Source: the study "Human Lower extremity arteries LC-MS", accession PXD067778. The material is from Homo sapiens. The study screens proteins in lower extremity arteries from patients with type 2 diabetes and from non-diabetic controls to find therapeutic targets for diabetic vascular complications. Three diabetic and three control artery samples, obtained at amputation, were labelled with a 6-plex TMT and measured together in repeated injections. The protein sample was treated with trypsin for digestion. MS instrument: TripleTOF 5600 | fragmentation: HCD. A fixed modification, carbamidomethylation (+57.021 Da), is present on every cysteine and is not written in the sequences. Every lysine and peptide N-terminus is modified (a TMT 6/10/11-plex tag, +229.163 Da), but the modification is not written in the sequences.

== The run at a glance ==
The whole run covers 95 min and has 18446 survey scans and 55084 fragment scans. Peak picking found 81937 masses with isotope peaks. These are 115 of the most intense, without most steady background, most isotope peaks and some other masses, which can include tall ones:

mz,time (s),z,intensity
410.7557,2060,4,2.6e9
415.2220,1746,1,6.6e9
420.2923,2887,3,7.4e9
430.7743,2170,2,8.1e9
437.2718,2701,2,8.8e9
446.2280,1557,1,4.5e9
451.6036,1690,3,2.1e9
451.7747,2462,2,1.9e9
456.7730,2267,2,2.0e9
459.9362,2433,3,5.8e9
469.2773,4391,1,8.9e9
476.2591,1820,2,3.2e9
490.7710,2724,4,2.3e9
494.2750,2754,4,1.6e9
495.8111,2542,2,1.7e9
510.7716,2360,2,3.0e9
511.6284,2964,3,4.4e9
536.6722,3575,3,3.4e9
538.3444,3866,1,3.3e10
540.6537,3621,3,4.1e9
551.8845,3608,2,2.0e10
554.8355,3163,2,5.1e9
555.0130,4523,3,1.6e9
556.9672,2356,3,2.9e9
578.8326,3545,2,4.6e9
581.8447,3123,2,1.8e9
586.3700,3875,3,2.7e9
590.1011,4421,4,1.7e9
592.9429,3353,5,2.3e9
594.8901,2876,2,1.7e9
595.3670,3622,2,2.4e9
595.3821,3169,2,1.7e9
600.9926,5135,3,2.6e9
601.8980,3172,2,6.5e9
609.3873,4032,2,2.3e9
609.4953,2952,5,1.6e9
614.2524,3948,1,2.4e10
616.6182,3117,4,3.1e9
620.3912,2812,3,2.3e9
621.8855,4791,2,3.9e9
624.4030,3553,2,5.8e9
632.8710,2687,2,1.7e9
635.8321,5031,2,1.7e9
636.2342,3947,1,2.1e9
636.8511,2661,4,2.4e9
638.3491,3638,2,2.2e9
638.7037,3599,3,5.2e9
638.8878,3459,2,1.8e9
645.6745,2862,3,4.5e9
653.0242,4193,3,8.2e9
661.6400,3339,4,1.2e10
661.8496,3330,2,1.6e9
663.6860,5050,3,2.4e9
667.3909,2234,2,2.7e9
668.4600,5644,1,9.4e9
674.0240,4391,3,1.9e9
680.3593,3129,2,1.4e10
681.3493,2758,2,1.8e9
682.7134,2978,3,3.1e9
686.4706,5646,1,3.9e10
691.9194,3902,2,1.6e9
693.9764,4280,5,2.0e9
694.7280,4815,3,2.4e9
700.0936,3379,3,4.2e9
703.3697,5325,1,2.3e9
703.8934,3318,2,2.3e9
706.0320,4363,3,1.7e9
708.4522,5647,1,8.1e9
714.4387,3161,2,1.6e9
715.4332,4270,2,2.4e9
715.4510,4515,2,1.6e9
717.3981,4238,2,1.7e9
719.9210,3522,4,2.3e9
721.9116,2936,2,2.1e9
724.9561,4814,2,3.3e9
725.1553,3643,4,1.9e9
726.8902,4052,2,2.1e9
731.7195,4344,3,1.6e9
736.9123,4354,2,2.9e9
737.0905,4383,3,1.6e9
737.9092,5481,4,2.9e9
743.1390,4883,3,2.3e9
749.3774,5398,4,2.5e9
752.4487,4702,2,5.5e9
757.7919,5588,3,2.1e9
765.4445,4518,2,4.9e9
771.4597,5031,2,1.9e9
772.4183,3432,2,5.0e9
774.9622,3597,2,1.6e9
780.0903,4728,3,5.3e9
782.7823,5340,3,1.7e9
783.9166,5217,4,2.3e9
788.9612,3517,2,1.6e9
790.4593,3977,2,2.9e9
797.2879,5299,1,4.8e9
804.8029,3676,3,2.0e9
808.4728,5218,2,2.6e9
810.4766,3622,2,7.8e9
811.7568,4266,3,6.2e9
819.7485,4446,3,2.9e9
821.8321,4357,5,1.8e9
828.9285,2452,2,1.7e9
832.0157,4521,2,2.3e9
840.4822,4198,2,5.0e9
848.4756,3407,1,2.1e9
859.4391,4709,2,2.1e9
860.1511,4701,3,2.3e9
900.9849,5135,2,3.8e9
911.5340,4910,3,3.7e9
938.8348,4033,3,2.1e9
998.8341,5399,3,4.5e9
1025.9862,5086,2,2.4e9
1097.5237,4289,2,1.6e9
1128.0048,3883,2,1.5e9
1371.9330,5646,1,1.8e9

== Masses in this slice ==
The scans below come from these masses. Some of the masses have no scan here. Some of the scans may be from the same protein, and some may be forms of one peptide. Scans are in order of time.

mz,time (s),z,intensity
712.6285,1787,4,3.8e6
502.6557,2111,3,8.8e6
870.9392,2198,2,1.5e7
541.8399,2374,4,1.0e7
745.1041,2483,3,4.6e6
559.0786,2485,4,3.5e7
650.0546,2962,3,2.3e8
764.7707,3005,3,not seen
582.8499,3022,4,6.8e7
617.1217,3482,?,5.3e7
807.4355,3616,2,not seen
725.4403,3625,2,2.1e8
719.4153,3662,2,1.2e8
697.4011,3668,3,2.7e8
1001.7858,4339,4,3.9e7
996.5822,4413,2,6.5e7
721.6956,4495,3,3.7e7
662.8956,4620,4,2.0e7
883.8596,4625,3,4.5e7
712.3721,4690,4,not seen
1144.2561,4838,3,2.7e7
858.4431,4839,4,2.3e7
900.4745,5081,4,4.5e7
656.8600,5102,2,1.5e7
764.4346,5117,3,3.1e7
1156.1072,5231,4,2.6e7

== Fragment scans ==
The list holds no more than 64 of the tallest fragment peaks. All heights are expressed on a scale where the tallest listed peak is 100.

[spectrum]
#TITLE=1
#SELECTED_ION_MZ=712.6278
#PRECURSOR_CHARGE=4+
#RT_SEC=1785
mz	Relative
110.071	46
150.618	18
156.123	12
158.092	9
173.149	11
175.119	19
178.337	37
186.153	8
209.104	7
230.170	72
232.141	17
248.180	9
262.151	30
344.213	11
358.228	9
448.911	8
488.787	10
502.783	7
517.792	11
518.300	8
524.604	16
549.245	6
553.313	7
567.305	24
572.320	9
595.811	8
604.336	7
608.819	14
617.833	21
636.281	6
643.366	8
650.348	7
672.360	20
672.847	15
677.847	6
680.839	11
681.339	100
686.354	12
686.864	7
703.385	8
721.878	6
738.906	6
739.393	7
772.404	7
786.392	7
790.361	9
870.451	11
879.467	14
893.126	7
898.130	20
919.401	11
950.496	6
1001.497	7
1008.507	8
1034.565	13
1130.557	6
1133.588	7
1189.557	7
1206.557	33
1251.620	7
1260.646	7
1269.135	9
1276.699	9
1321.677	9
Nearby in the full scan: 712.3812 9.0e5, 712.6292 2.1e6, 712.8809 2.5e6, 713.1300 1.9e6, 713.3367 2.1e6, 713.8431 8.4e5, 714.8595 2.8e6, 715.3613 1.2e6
Likeliest peptide: QKCEETHAELEASQKESR
Certainty: very strong
Peak annotations: 110.071 [H immonium], 158.092 [y1-NH3+], 175.119 [y1+], 230.170 [whole tag], 262.151 [y2+], 358.228 [b1+], 502.783 [b4++], 517.792 [y7++], 524.604 [b9+++], 567.305 [b5++], 608.819 [b6-H2O++], 617.833 [b6++], 677.847 [b7-NH3++], 686.354 [b7++], 703.385 [y10++], 721.878 [b8++], 738.906 [y11++], 786.392 [b9++], 1034.565 [y7+], 1133.588 [b5+], 1276.699 [y9+]

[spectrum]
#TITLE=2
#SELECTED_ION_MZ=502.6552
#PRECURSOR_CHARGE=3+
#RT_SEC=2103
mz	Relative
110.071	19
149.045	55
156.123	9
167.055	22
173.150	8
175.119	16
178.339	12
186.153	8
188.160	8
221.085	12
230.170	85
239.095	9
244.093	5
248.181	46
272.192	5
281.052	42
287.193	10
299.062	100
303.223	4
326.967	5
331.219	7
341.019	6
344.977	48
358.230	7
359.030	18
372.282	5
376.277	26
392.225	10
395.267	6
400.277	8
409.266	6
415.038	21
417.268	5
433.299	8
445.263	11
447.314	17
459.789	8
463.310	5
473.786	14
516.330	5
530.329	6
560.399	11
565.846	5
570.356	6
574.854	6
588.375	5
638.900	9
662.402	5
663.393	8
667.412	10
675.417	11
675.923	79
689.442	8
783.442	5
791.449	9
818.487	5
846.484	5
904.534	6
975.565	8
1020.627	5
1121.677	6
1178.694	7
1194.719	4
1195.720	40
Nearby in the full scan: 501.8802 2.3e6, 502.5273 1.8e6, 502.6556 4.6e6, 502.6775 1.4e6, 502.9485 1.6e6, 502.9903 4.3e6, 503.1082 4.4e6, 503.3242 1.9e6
Likeliest peptide: TKEELAK
Certainty: strong
Peak annotations: 230.170 [whole tag], 272.192 [y3-NH3++], 303.223 [a1+], 331.219 [b1+], 376.277 [y1+], 409.266 [b3++], 447.314 [y2+], 473.786 [b4++], 530.329 [b5++], 560.399 [y3+], 565.846 [b6++], 588.375 [y6++], 689.442 [y4+], 818.487 [y5+]

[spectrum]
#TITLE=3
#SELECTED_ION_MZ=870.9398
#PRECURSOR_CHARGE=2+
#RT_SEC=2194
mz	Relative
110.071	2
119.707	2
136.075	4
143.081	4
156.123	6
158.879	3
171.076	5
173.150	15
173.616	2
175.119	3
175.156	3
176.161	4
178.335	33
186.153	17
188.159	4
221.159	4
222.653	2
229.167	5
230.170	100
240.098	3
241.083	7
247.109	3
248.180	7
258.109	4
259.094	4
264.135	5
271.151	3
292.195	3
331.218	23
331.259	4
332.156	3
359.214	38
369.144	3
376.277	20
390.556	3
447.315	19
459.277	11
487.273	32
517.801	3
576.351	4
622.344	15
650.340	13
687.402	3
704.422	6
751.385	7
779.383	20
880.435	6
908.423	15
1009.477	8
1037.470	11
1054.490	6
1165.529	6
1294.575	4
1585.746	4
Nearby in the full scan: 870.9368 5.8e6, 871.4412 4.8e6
Likeliest peptide: EQYEEEQEAK
Certainty: very strong
Peak annotations: 136.075 [Y immonium], 230.170 [whole tag], 240.098 [EQ-H2O internal], 241.083 [EE-H2O internal], 258.109 [EQ internal], 259.094 [EE internal], 331.218 [a1+], 359.214 [b1+], 376.277 [y1+], 447.315 [y2+], 459.277 [a2+], 487.273 [b2+], 576.351 [y3+], 622.344 [a3+], 650.340 [b3+], 704.422 [y4+], 751.385 [a4+], 779.383 [b4+], 880.435 [a5+], 908.423 [b5+], 1009.477 [a6+], 1037.470 [b6+], 1165.529 [b7+], 1294.575 [b8+]

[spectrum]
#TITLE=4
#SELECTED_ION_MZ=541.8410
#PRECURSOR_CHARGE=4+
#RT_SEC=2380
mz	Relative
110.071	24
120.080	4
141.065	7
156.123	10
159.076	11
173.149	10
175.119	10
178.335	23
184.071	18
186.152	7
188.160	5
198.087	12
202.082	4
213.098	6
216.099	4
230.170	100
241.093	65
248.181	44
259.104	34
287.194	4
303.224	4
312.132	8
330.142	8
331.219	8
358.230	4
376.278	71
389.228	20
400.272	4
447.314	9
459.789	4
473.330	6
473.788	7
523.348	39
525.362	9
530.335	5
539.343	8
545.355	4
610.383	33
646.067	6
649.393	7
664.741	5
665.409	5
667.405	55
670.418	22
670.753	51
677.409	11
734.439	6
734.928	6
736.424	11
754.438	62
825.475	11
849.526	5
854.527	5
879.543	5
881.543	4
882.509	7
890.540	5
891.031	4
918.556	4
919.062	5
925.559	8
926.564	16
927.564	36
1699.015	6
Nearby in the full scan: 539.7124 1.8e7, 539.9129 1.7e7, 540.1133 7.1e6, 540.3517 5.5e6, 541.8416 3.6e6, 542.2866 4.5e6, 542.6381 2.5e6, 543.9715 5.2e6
Against scan 2, this peptide measures about 658.39 Da heavier. Shared peaks include scan 2's b1+, b4++, b5++, y1+ and y2+.
Likeliest peptide: TKEELAKTEAK
Certainty: strong
Peak annotations: 230.170 [whole tag], 303.224 [a1+], 331.219 [b1+], 376.278 [y1+], 447.314 [y2+], 473.788 [b4++], 530.335 [b5++], 665.409 [y8-H2O++], 677.409 [y4+]

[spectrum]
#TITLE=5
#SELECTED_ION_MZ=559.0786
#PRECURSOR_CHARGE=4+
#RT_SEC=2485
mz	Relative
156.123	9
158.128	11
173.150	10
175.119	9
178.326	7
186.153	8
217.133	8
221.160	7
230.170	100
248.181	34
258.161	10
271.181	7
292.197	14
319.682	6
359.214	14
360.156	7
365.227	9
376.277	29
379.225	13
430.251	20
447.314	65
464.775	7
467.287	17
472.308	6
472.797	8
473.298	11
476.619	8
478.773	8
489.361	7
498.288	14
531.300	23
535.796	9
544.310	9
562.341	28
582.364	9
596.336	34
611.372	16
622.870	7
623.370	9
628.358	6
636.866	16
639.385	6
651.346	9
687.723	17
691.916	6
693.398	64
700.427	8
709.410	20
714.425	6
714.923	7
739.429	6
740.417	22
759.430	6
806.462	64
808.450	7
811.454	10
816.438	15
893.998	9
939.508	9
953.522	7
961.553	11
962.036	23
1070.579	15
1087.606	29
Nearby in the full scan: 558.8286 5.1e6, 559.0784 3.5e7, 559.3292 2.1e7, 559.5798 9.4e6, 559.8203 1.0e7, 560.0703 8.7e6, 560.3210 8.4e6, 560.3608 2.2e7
Likeliest peptide: ERIEAQNKPFDAK
Certainty: very strong
Peak annotations: 230.170 [whole tag], 258.161 [b2++], 359.214 [b1+], 360.156 [PFD internal], 376.277 [y1+], 379.225 [b4++], 447.314 [y2+], 472.308 [NK internal], 476.619 [b8+++], 478.773 [b6++], 498.288 [b2-NH3+], 535.796 [b7++], 562.341 [y3+], 582.364 [y6++], 596.336 [b11+++], 611.372 [b3-NH3+], 639.385 [y7++], 709.410 [y4+], 714.425 [b8++], 714.923 [b8++ M+1], 739.429 [b4-H2O+], 740.417 [b4-NH3+], 806.462 [y5+], 811.454 [b5-NH3+], 893.998 [b11++], 939.508 [b6-NH3+], 1070.579 [b7+]

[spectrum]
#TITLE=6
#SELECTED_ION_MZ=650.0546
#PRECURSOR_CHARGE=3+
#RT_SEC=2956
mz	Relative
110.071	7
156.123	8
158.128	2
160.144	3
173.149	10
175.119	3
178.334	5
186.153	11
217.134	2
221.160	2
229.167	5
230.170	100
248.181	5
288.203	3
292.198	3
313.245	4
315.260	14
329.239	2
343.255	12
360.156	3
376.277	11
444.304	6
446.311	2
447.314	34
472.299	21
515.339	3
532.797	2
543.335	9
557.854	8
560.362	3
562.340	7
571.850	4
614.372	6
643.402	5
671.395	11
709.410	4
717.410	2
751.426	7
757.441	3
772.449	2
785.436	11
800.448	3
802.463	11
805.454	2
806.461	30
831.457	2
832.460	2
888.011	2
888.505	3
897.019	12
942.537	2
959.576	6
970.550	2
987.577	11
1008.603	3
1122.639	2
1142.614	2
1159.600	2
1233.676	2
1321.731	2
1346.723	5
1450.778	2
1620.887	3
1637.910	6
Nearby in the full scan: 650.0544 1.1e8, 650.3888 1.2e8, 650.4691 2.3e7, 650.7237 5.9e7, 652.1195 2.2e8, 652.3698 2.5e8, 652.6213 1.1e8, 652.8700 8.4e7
Against scan 5, the neutral mass is about 285.14 Da lighter. Shared peaks include scan 5's y1+, y2+, y3+, y4+ and y5+. Moved by the same mass, divided by the ion's charge: that scan's b7+ to 785.436 (b5+ here), b8++ to 571.850 (b6++ here), b11++ to 751.426 (b9++ here).
Likeliest peptide: IEAQNKPFDAK
Certainty: very strong
Peak annotations: 230.170 [whole tag], 315.260 [a1+], 343.255 [b1+], 360.156 [PFD internal], 376.277 [y1+], 444.304 [a2+], 447.314 [y2+], 472.299 [b2+], 515.339 [a3+], 543.335 [b3+], 562.340 [y3+], 571.850 [b6++], 643.402 [a4+], 671.395 [b4+], 709.410 [y4+], 717.410 [KPFD internal], 751.426 [b9++], 757.441 [a5+], 785.436 [b5+], 806.461 [y5+]

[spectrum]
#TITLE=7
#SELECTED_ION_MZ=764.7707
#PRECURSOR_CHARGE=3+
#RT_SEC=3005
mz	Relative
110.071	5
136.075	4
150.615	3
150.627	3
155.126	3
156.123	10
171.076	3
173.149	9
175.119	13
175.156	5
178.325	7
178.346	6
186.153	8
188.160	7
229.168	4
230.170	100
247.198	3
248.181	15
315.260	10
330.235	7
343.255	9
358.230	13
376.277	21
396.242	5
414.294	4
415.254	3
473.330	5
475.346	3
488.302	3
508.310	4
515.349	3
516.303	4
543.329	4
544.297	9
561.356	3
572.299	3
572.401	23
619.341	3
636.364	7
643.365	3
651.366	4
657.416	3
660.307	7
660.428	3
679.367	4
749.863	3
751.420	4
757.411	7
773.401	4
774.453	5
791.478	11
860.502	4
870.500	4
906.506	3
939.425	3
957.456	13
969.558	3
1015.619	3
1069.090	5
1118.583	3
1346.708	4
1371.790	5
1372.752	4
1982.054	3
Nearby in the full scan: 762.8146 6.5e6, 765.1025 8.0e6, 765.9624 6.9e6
Likeliest peptide: IAEKDEEIDQMKR
Certainty: very strong
Peak annotations: 175.119 [y1+], 230.170 [whole tag], 315.260 [a1+], 343.255 [b1+], 396.242 [y4++], 414.294 [b2+], 508.310 [b5++], 543.329 [b3+], 751.420 [b9++], 774.453 [y4-NH3+], 791.478 [y4+], 906.506 [y5+], 1015.619 [b5+]

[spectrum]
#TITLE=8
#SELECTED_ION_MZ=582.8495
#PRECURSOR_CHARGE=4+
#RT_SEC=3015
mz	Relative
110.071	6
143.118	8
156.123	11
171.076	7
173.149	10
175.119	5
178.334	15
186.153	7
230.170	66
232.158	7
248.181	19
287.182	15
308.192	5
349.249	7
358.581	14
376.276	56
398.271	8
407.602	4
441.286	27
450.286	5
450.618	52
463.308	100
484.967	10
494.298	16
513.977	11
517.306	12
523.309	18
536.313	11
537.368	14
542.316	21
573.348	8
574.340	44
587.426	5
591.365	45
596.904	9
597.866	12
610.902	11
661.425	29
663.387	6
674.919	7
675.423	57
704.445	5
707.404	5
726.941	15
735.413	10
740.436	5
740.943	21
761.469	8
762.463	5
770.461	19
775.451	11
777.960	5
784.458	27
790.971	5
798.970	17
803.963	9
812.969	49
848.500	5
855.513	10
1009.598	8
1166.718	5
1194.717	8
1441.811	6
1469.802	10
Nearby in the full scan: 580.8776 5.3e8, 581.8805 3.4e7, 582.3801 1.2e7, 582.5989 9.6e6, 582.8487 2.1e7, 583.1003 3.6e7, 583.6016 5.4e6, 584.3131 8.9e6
Likeliest peptide: KKEFEMSGLQSK
Certainty: very strong
Peak annotations: 230.170 [whole tag], 232.158 [y2++], 287.182 [y3-H2O++], 358.581 [b3+++], 376.276 [y1+], 407.602 [b4+++], 450.618 [b5+++], 463.308 [y2+], 494.298 [b6+++], 523.309 [b7+++], 537.368 [b3++], 542.316 [b8+++], 574.340 [y3-NH3+], 587.426 [b1+], 591.365 [y3+], 610.902 [b4++], 675.423 [b5++], 704.445 [y4+], 740.943 [b6++], 761.469 [y5+], 775.451 [b7-H2O++], 784.458 [b7++], 803.963 [b8-H2O++], 812.969 [b8++], 848.500 [y6+]

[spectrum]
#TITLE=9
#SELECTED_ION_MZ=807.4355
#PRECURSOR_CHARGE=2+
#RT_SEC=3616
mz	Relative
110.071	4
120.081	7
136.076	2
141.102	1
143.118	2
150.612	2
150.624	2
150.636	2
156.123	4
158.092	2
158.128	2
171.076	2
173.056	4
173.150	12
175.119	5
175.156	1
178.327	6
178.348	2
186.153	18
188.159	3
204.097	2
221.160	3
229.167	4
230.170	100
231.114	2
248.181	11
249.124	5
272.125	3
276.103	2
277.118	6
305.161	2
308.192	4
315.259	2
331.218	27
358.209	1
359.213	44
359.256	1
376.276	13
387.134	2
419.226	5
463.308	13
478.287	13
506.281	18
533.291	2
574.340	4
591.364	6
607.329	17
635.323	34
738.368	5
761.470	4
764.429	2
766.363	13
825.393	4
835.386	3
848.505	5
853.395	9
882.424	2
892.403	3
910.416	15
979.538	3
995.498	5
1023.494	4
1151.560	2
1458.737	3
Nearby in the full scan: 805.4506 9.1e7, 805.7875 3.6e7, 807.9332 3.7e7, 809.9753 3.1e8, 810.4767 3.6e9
Compared with scan 8, this peptide measures about 714.51 Da lighter. The peaks in common include scan 8's y1+, y2+, y3+, y5+ and y6+.
Likeliest peptide: EFEMSGLQSK
Certainty: very strong
Peak annotations: 120.081 [F immonium], 230.170 [whole tag], 249.124 [FE-CO internal], 276.103 [MSG internal], 277.118 [FE internal], 331.218 [a1+], 359.213 [b1+], 376.276 [y1+], 463.308 [y2+], 478.287 [a2+], 506.281 [b2+], 574.340 [y3-NH3+], 591.364 [y3+], 607.329 [a3+], 635.323 [b3+], 738.368 [a4+], 761.470 [y5+], 766.363 [b4+], 835.386 [b5-H2O+], 848.505 [y6+], 853.395 [b5+], 882.424 [a6+], 892.403 [b6-H2O+], 910.416 [b6+], 979.538 [y7+], 1023.494 [b7+], 1151.560 [b8+]

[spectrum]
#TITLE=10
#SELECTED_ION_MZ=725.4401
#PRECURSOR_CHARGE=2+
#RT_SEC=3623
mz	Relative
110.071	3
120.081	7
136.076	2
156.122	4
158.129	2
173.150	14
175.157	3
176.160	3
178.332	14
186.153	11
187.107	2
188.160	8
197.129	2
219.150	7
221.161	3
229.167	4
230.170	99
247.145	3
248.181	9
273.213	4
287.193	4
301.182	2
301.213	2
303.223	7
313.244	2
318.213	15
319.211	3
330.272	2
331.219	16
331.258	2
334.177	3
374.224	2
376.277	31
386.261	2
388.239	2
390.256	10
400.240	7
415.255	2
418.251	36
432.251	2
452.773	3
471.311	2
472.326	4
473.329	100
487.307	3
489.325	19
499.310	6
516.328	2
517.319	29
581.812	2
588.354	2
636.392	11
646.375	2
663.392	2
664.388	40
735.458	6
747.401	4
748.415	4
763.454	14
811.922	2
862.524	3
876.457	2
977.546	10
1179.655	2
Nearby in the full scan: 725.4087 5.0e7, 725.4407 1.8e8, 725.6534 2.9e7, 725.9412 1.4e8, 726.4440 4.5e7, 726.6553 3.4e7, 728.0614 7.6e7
Likeliest peptide: TSVFVVDPK
Certainty: very strong
Peak annotations: 120.081 [F immonium], 187.107 [SV internal], 219.150 [VF-CO internal], 230.170 [whole tag], 247.145 [VF internal], 303.223 [a1+], 331.219 [b1+], 334.177 [SVF internal], 376.277 [y1+], 390.256 [a2+], 400.240 [b2-H2O+], 418.251 [b2+], 473.329 [y2+], 489.325 [a3+], 499.310 [b3-H2O+], 517.319 [b3+], 588.354 [y3+], 636.392 [a4+], 646.375 [b4-H2O+], 664.388 [b4+], 735.458 [a5+], 763.454 [b5+], 862.524 [b6+], 977.546 [b7+]

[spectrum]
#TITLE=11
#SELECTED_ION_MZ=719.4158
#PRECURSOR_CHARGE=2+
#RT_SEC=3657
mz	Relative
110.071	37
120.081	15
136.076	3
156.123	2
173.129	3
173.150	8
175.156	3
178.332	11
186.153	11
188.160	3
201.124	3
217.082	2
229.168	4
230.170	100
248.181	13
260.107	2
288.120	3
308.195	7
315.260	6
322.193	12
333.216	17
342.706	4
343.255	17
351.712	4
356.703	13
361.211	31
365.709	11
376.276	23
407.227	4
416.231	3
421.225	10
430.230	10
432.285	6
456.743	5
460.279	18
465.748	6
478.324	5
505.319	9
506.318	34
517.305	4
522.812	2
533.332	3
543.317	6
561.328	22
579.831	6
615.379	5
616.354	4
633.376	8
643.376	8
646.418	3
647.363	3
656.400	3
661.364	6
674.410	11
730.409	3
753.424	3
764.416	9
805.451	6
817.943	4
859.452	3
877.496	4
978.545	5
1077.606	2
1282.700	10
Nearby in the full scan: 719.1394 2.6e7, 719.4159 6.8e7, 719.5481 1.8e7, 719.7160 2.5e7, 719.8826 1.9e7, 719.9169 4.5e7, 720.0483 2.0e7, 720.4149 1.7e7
Likeliest peptide: MVTLMQEK
Certainty: very strong
Peak annotations: 230.170 [whole tag], 333.216 [a1+], 361.211 [b1+], 376.276 [y1+], 432.285 [a2+], 460.279 [b2+], 505.319 [y2+], 533.332 [a3+], 543.317 [b3-H2O+], 561.328 [b3+], 616.354 [y3-NH3+], 633.376 [y3+], 646.418 [a4+], 656.400 [b4-H2O+], 674.410 [b4+], 764.416 [y4+], 805.451 [b5+], 877.496 [y5+], 978.545 [y6+], 1077.606 [y7+]

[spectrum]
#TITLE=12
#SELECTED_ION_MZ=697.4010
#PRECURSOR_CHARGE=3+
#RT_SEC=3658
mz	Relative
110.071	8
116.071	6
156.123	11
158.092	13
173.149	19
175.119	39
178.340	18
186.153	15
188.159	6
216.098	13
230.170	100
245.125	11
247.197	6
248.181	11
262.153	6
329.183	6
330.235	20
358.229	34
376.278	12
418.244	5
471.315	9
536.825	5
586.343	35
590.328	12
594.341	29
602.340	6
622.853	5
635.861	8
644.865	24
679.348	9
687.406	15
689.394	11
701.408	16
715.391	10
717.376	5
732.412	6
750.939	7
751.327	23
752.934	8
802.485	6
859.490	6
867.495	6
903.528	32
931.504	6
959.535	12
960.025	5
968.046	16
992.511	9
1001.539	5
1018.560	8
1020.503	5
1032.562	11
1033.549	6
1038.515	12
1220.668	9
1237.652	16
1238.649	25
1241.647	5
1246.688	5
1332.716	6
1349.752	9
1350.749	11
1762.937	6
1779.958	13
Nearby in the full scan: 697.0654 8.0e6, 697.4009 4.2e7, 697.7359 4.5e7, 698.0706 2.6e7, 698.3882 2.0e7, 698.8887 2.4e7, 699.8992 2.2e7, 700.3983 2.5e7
Likeliest peptide: QLDEKDTLVSQLSR
Certainty: very strong
Peak annotations: 158.092 [y1-NH3+], 175.119 [y1+], 216.098 [SQ internal], 230.170 [whole tag], 245.125 [y2-NH3+], 262.153 [y2+], 329.183 [SQL internal], 330.235 [a1+], 358.229 [b1+], 471.315 [b2+], 536.825 [b5++], 586.343 [b3+], 590.328 [y5+], 594.341 [b6++], 602.340 [DEK internal], 635.861 [b7-H2O++], 644.865 [b7++], 689.394 [y6+], 701.408 [b8++], 715.391 [b4+], 750.939 [b9++], 752.934 [y11++], 802.485 [y7+], 903.528 [y8+], 1001.539 [y9-NH3+], 1018.560 [y9+]

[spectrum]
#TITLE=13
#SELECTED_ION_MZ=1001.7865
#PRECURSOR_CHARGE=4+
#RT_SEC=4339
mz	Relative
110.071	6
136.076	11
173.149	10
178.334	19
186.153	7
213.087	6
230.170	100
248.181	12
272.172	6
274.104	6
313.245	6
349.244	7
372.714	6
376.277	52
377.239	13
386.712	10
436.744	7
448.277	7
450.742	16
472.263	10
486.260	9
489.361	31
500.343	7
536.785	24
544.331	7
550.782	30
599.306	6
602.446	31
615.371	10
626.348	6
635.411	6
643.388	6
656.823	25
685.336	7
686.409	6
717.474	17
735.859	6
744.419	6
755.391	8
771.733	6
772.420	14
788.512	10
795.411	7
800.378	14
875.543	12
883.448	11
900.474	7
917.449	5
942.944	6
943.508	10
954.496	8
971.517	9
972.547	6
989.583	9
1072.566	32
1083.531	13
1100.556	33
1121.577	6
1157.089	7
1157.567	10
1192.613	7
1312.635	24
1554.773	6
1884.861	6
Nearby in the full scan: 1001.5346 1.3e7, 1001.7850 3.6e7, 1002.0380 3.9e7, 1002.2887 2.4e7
Likeliest peptide: QREEQAEPDGTEVADKAAYLQNLNSADLLK
Certainty: very strong
Peak annotations: 136.076 [Y immonium], 213.087 [PD internal], 230.170 [whole tag], 274.104 [DGT internal], 376.277 [y1+], 386.712 [b4++], 450.742 [b5++], 486.260 [b6++], 489.361 [y2+], 500.343 [KAA internal], 544.331 [ADK internal], 550.782 [b7++], 599.306 [b8++], 602.446 [y3+], 615.371 [ADKA internal], 626.348 [b3-NH3+], 656.823 [b9++], 685.336 [b10++], 717.474 [y4+], 735.859 [b11++], 744.419 [a4+], 755.391 [b4-NH3+], 771.733 [b17+++], 772.420 [b4+], 788.512 [y5+], 795.411 [b18+++], 800.378 [b12++], 875.543 [y6+], 883.448 [b5-NH3+], 900.474 [b5+], 942.944 [b15++], 954.496 [b6-NH3+], 971.517 [b6+], 989.583 [y7+], 1072.566 [a7+], 1083.531 [b7-NH3+], 1100.556 [b7+], 1121.577 [b16++], 1157.089 [b17++], 1192.613 [b18++], 1312.635 [b9+]

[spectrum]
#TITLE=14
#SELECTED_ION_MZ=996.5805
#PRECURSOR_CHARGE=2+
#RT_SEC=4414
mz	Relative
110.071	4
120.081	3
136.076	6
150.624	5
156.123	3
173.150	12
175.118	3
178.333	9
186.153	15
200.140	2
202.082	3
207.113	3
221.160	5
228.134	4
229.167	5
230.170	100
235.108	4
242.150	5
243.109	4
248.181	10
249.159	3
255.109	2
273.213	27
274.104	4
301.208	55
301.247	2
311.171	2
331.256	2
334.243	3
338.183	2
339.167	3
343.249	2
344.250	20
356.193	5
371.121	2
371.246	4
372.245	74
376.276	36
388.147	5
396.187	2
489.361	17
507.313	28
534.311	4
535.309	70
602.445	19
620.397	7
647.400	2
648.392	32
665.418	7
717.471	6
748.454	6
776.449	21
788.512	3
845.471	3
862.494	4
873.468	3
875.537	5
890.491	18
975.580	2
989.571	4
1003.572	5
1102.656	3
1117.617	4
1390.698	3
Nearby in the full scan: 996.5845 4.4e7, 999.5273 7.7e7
Compared with scan 13, this peptide measures about 2011.97 Da lighter. Recurring here: scan 13's y1+, y2+, y3+, y4+, y5+, y6+ and y7+.
Likeliest peptide: AAYLQNLNSADLLK
Certainty: very strong
Peak annotations: 136.076 [Y immonium], 200.140 [NL-CO internal], 202.082 [NS internal], 207.113 [AY-CO internal], 228.134 [NL internal], 230.170 [whole tag], 235.108 [AY internal], 242.150 [LQ internal], 243.109 [QN internal], 273.213 [a1+], 274.104 [SAD internal], 301.208 [b1+], 344.250 [a2+], 356.193 [LQN internal], 372.245 [b2+], 376.276 [y1+], 388.147 [NSAD internal], 489.361 [y2+], 507.313 [a3+], 535.309 [b3+], 602.445 [y3+], 620.397 [a4+], 648.392 [b4+], 717.471 [y4+], 748.454 [a5+], 776.449 [b5+], 788.512 [y5+], 862.494 [a6+], 873.468 [b6-NH3+], 875.537 [y6+], 890.491 [b6+], 975.580 [a7+], 989.571 [y7+], 1003.572 [b7+], 1102.656 [y8+], 1117.617 [b8+], 1390.698 [b11+]

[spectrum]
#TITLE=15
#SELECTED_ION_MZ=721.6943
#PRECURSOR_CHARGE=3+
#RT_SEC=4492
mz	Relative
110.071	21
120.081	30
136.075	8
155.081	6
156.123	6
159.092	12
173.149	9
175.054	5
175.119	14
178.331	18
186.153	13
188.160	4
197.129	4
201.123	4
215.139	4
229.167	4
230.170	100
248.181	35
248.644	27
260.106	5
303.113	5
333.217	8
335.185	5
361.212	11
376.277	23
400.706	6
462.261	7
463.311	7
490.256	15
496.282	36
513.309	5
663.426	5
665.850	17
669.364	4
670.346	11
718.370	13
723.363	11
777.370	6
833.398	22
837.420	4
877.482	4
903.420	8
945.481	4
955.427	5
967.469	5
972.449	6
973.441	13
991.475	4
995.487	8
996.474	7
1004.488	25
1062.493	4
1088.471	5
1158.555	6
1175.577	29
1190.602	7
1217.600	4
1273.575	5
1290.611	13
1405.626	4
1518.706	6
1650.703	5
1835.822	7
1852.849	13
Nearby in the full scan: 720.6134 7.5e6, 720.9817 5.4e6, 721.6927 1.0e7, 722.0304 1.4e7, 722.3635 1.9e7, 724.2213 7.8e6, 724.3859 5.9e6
Likeliest peptide: MEIDDLASNMETVSK plus a sodium ion in place of a proton (+21.982 Da), site not determined
Certainty: strong
Peak annotations: 230.170 [whole tag], 333.217 [a1+], 361.212 [b1+], 376.277 [y1+], 462.261 [a2+], 463.311 [y2+], 490.256 [b2+], 663.426 [y4+], 665.850 [y10++], 718.370 [b4+], 723.363 [y11++], 833.398 [b5+], 837.420 [y13++], 1217.600 [y9+]

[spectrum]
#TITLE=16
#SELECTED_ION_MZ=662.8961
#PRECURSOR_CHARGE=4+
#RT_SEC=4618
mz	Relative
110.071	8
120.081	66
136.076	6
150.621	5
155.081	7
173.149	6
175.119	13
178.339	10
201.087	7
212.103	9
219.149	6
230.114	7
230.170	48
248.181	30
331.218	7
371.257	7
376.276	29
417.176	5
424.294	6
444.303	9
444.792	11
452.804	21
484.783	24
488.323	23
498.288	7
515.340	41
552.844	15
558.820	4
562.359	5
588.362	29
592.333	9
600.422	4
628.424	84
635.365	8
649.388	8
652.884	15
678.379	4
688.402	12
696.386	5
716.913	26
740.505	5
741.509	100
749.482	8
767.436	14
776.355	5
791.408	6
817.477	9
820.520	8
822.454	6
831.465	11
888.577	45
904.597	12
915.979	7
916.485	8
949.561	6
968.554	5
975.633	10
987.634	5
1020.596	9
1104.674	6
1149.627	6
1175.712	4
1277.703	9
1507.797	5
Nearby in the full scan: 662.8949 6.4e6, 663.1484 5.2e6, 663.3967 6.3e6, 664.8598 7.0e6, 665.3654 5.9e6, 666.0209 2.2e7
Likeliest peptide: TLALLFVGATGAEAEAGGGKK
Certainty: very strong
Peak annotations: 120.081 [F immonium], 201.087 [AE internal], 212.103 [GAT-H2O internal], 230.114 [GAT internal], 230.170 [whole tag], 331.218 [b1+], 376.276 [y1+], 424.294 [y4++], 444.303 [b2+], 452.804 [y5++], 488.323 [y6++], 515.340 [b3+], 552.844 [y7++], 588.362 [y8++], 628.424 [b4+], 652.884 [y9++], 688.402 [y10++], 716.913 [y11++], 741.509 [b5+], 767.436 [y12++], 822.454 [y14-H2O++], 831.465 [y14++], 888.577 [b6+], 904.597 [y5+], 975.633 [y6+], 1104.674 [y7+], 1175.712 [y8+]

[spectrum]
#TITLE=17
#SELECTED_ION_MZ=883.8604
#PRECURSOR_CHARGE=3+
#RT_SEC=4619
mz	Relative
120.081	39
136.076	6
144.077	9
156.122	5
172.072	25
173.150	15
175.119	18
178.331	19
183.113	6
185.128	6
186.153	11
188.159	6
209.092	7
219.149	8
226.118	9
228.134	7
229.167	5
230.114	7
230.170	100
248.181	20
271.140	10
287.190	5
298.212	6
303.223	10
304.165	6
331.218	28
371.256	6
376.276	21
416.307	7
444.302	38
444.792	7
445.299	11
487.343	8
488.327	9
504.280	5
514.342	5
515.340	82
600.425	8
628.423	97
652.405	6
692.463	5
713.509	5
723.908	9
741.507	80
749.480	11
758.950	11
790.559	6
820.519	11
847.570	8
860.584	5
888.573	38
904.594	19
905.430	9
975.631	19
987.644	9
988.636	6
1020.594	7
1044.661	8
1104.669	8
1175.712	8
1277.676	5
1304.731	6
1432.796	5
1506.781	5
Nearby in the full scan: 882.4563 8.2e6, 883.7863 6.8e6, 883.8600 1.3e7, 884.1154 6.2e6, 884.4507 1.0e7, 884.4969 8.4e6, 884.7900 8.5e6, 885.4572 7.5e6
Likeliest peptide: TLALLFVGATGAEAEAGGGKK isolated at M+1
Certainty: very strong
Peak annotations: 120.081 [F immonium], 172.072 [GGG internal], 185.128 [LA internal], 228.134 [VGA internal], 230.114 [GAT internal], 230.170 [whole tag], 298.212 [LAL internal], 303.223 [a1+], 304.165 [FVG internal], 331.218 [b1+], 376.276 [y1+], 416.307 [a2+], 444.302 [b2+], 487.343 [a3+], 488.327 [y6++], 515.340 [b3+], 600.425 [a4+], 628.423 [b4+], 713.509 [a5+], 741.507 [b5+], 790.559 [y3+], 847.570 [y4+], 860.584 [a6+], 888.573 [b6+], 904.594 [y5+], 975.631 [y6+], 987.644 [b7+], 1044.661 [b8+], 1104.669 [y7+], 1175.712 [y8+]

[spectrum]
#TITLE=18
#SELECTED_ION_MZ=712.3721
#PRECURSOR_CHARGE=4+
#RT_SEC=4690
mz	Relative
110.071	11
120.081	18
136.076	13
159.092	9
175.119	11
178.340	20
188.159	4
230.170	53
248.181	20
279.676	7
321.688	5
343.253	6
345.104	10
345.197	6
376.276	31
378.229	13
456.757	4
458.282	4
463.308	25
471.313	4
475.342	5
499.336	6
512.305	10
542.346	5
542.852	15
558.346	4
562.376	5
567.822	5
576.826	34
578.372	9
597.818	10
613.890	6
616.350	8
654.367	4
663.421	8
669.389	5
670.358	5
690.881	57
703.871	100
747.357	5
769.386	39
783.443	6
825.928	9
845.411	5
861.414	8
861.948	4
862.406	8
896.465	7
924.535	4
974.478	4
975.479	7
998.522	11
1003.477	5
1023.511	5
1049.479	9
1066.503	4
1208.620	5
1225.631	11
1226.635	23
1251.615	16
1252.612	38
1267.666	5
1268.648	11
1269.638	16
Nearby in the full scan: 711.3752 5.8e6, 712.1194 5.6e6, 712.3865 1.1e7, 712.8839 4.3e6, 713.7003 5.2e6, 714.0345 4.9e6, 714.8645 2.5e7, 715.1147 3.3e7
Likeliest peptide: SEMKMEIDDLASNMETVSK isolated at M+1
Certainty: strong
Peak annotations: 230.170 [whole tag], 376.276 [y1+], 463.308 [y2+], 562.376 [y3+], 597.818 [b6++], 663.421 [y4+], 769.386 [b9++], 825.928 [b10++]

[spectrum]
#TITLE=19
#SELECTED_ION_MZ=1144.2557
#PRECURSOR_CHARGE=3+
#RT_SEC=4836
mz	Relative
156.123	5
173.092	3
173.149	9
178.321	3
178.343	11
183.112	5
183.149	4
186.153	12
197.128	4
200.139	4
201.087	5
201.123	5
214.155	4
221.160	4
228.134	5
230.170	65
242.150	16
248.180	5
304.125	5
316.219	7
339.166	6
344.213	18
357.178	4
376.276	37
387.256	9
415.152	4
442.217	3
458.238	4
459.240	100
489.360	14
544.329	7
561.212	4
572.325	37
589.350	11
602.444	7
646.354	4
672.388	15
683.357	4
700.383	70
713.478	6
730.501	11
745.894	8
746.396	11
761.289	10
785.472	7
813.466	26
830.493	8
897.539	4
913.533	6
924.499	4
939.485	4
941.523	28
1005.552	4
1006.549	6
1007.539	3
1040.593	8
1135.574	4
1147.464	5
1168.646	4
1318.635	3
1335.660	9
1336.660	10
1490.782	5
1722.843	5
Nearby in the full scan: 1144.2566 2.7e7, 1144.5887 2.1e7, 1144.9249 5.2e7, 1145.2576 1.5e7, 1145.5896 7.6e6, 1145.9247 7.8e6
Likeliest peptide: NDLQLQVQAEADSLADAEERCDQLIK
Certainty: very strong
Peak annotations: 173.092 [AE-CO internal], 183.112 [SL-H2O internal], 200.139 [QV-CO internal], 201.087 [AE internal], 201.123 [SL internal], 214.155 [LQ-CO internal], 228.134 [QV internal], 230.170 [whole tag], 242.150 [LQ internal], 316.219 [a1+], 344.213 [b1+], 357.178 [DLQ internal], 376.276 [y1+], 442.217 [b2-NH3+], 459.240 [b2+], 489.360 [y2+], 544.329 [a3+], 561.212 [ERCD internal], 572.325 [b3+], 602.444 [y3+], 672.388 [a4+], 683.357 [b4-NH3+], 700.383 [b4+], 713.478 [y4-NH3+], 730.501 [y4+], 745.894 [y10++], 746.396 [y10++ M+1], 785.472 [a5+], 813.466 [b5+], 913.533 [a6+], 924.499 [b6-NH3+], 941.523 [b6+], 1005.552 [y6+], 1040.593 [b7+], 1168.646 [b8+], 1490.782 [y10+]

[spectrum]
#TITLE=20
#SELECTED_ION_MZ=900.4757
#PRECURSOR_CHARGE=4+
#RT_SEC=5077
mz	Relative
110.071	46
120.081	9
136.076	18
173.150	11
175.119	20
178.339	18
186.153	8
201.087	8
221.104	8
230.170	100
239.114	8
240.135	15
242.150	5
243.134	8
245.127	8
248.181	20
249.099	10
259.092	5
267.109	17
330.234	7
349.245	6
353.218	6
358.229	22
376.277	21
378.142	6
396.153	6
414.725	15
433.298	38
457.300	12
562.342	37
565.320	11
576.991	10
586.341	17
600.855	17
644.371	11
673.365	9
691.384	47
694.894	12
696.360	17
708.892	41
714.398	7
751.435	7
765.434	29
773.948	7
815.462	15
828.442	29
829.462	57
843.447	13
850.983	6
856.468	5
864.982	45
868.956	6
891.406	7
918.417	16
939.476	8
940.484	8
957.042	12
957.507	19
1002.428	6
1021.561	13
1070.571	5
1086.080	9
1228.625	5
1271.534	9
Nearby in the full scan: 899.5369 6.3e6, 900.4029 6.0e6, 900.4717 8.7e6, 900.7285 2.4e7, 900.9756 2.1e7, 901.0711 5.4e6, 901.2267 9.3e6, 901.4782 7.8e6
Likeliest peptide: QVEQEKSELQAALEEAEASLEHEEGK
Certainty: very strong
Peak annotations: 110.071 [H immonium], 201.087 [EA internal], 230.170 [whole tag], 239.114 [EH-CO internal], 242.150 [LQ internal], 243.134 [EL internal], 249.099 [EH-H2O internal], 259.092 [EE internal], 267.109 [EH internal], 330.234 [a1+], 358.229 [b1+], 376.277 [y1+], 378.142 [EHE-H2O internal], 396.153 [EHE internal], 414.725 [y5++], 433.298 [y2+], 457.300 [b2+], 562.342 [y3+], 586.341 [b3+], 600.855 [b6++], 644.371 [b7++], 691.384 [y4+], 708.892 [b8++], 714.398 [b4+], 765.434 [b9++], 828.442 [y5+], 829.462 [b10++], 843.447 [b5+], 856.468 [b11-NH3++], 864.982 [b11++], 939.476 [y6-H2O+], 940.484 [y6-H2O+ M+1], 957.042 [b13++], 1021.561 [b14++], 1070.571 [y7+], 1086.080 [b15++]

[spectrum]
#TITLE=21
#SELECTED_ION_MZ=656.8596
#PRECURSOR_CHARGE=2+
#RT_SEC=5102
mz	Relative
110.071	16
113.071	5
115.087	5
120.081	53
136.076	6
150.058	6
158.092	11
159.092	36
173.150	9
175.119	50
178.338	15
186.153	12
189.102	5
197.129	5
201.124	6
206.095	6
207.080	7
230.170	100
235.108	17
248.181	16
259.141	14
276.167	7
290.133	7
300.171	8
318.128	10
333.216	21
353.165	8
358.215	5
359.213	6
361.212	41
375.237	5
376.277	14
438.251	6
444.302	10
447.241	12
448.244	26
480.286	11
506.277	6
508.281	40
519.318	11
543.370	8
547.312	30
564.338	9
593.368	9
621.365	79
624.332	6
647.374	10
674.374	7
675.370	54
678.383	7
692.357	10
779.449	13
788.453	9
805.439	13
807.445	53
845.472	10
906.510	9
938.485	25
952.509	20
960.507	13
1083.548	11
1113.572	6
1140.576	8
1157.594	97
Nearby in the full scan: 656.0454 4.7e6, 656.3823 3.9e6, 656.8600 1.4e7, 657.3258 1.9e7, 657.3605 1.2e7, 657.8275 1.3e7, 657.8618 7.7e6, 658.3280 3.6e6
Likeliest peptide: MFLWMVTR
Certainty: very strong
Peak annotations: 120.081 [F immonium], 158.092 [y1-NH3+], 159.092 [W immonium], 175.119 [y1+], 201.124 [VT internal], 230.170 [whole tag], 259.141 [y2-NH3+], 276.167 [y2+], 290.133 [WM-CO internal], 300.171 [LW internal], 318.128 [WM internal], 333.216 [a1+], 361.212 [b1+], 375.237 [y3+], 447.241 [FLW internal], 480.286 [a2+], 506.277 [y4+], 508.281 [b2+], 593.368 [a3+], 621.365 [b3+], 692.357 [y5+], 779.449 [a4+], 805.439 [y6+], 807.445 [b4+], 938.485 [b5+], 952.509 [y7+]

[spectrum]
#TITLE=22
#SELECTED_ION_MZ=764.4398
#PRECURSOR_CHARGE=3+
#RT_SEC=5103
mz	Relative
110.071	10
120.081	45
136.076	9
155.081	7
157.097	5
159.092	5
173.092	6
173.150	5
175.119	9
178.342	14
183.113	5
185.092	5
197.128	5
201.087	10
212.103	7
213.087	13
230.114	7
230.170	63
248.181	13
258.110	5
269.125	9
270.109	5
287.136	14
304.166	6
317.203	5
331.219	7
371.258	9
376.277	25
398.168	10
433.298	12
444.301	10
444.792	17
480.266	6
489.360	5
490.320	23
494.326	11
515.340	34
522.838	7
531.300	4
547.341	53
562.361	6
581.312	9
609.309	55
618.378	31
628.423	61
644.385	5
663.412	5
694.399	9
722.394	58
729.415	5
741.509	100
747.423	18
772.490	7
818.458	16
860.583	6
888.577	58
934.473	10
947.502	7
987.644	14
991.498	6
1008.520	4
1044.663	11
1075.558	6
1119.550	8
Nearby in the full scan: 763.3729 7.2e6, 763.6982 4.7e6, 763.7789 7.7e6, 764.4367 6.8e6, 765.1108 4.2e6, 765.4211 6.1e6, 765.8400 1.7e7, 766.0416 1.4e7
Relative to scan 16, this peptide measures about 357.26 Da lighter. Recurring here: scan 16's b1+, b2+, b3+, b4+, b5+, b6+ and y1+. Shifted by that mass: scan 16's y5+ to 547.341 (y4+ here), y6+ to 618.378 (y5+ here), y7+ to 747.423 (y6+ here), y8+ to 818.458 (y7+ here).
Likeliest peptide: TLALLFVGATGAEAEAGGGK
Certainty: very strong
Peak annotations: 120.081 [F immonium], 155.081 [AT-H2O internal], 157.097 [VG internal], 173.092 [AT internal], 201.087 [AE internal], 212.103 [GAT-H2O internal], 230.114 [GAT internal], 230.170 [whole tag], 258.110 [GAE internal], 287.136 [GATG internal], 304.166 [FVG internal], 331.219 [b1+], 376.277 [y1+], 433.298 [y2+], 444.301 [b2+], 490.320 [y3+], 515.340 [b3+], 547.341 [y4+], 618.378 [y5+], 628.423 [b4+], 729.415 [y6-H2O+], 741.509 [b5+], 747.423 [y6+], 818.458 [y7+], 860.583 [a6+], 888.577 [b6+], 947.502 [y8+], 987.644 [b7+], 1044.663 [b8+], 1075.558 [y10+]

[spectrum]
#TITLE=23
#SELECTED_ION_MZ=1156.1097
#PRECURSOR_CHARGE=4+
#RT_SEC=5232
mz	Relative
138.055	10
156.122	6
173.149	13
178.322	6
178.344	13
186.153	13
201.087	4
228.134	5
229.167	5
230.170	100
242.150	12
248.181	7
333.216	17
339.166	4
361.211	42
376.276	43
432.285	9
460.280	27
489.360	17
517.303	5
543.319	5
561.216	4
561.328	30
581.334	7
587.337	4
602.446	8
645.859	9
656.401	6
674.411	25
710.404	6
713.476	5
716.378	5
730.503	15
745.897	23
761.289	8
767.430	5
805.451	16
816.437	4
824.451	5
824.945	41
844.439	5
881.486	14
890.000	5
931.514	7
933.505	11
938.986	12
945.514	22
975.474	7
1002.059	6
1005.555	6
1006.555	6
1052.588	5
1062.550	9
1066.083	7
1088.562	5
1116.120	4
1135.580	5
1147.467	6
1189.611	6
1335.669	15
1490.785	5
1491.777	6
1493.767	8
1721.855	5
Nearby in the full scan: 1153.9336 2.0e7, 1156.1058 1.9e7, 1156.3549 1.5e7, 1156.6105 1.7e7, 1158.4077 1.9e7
Likeliest peptide: MVTLMQEKNDLQLQVQAEADSLADAEERCDQLIK isolated at M+1
Certainty: very strong
Peak annotations: 201.087 [AE internal], 228.134 [QV internal], 230.170 [whole tag], 242.150 [LQ internal], 333.216 [a1+], 361.211 [b1+], 376.276 [y1+], 432.285 [a2+], 460.280 [b2+], 489.360 [y2+], 543.319 [b3-H2O+], 561.328 [b3+], 581.334 [y7++], 587.337 [KND internal], 602.446 [y3+], 645.859 [y8++], 656.401 [b4-H2O+], 674.411 [b4+], 710.404 [b8++], 713.476 [y4-NH3+], 716.378 [EKND internal], 730.503 [y4+], 745.897 [y10++], 767.430 [b9++], 805.451 [b5+], 816.437 [b10-NH3++], 824.945 [b10++], 881.486 [b11++], 933.505 [b6+], 938.986 [y14++], 945.514 [b12++], 1002.059 [b13++], 1005.555 [y6+], 1006.555 [y6+ M+1], 1062.550 [b7+], 1066.083 [b14++], 1490.785 [y10+], 1491.777 [y10+ M+1], 1721.855 [b27-NH3++]

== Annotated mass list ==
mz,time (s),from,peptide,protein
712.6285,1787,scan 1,QKCEETHAELEASQKESR,MYH1
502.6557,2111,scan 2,TKEELAK,MYH1 (or a close relative)
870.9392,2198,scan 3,EQYEEEQEAK,MYH1 (or a close relative)
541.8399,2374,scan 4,TKEELAKTEAK,MYH1 (or a close relative)
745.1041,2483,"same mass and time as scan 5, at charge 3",ERIEAQNKPFDAK,MYH1 (or a close relative)
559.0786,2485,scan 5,ERIEAQNKPFDAK,MYH1 (or a close relative)
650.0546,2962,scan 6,IEAQNKPFDAK,MYH1 (or a close relative)
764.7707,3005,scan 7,IAEKDEEIDQMKR,MYH1
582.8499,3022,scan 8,KKEFEMSGLQSK,MYH1
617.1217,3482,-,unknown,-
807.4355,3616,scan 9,EFEMSGLQSK,MYH1
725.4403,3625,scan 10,TSVFVVDPK,MYH1 (or a close relative)
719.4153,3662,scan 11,MVTLMQEK,MYH1 (or a close relative)
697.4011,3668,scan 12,QLDEKDTLVSQLSR,MYH1
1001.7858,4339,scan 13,QREEQAEPDGTEVADKAAYLQNLNSADLLK,MYH1
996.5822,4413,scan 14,AAYLQNLNSADLLK,MYH1
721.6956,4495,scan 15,MEIDDLASNMETVSK with a sodium ion in place of a proton (+21.982 Da); the site is not settled,MYH1
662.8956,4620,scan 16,TLALLFVGATGAEAEAGGGKK,MYH1
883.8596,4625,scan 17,TLALLFVGATGAEAEAGGGKK isolated at M+1,MYH1
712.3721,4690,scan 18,SEMKMEIDDLASNMETVSK isolated at M+1,MYH1
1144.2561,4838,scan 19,NDLQLQVQAEADSLADAEERCDQLIK,MYH1
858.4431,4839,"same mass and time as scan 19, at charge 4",NDLQLQVQAEADSLADAEERCDQLIK,MYH1
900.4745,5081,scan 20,QVEQEKSELQAALEEAEASLEHEEGK,MYH1
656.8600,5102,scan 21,MFLWMVTR,MYH1 (or a close relative)
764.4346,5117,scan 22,TLALLFVGATGAEAEAGGGK,MYH1
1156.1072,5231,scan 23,MVTLMQEKNDLQLQVQAEADSLADAEERCDQLIK isolated at M+1,MYH1

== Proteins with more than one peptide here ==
- Scans 1, 2, 3, 4, 5, 6, 7, 8, 9, 10, 11, 12, 13, 14, 15, 16, 17, 18, 19, 20, 21, 22 and 23: 22 peptides of Myosin-1 (MYH1, P12882). These scans cover residues 23-44, 371-400, 438-445, 619-639, 863-873, 881-914, 1086-1097, 1226-1244, 1294-1307, 1349-1358, 1462-1479, 1536-1561 and 1580-1592 of its 1939 residues. 8 of the peptides could also come from a close relative.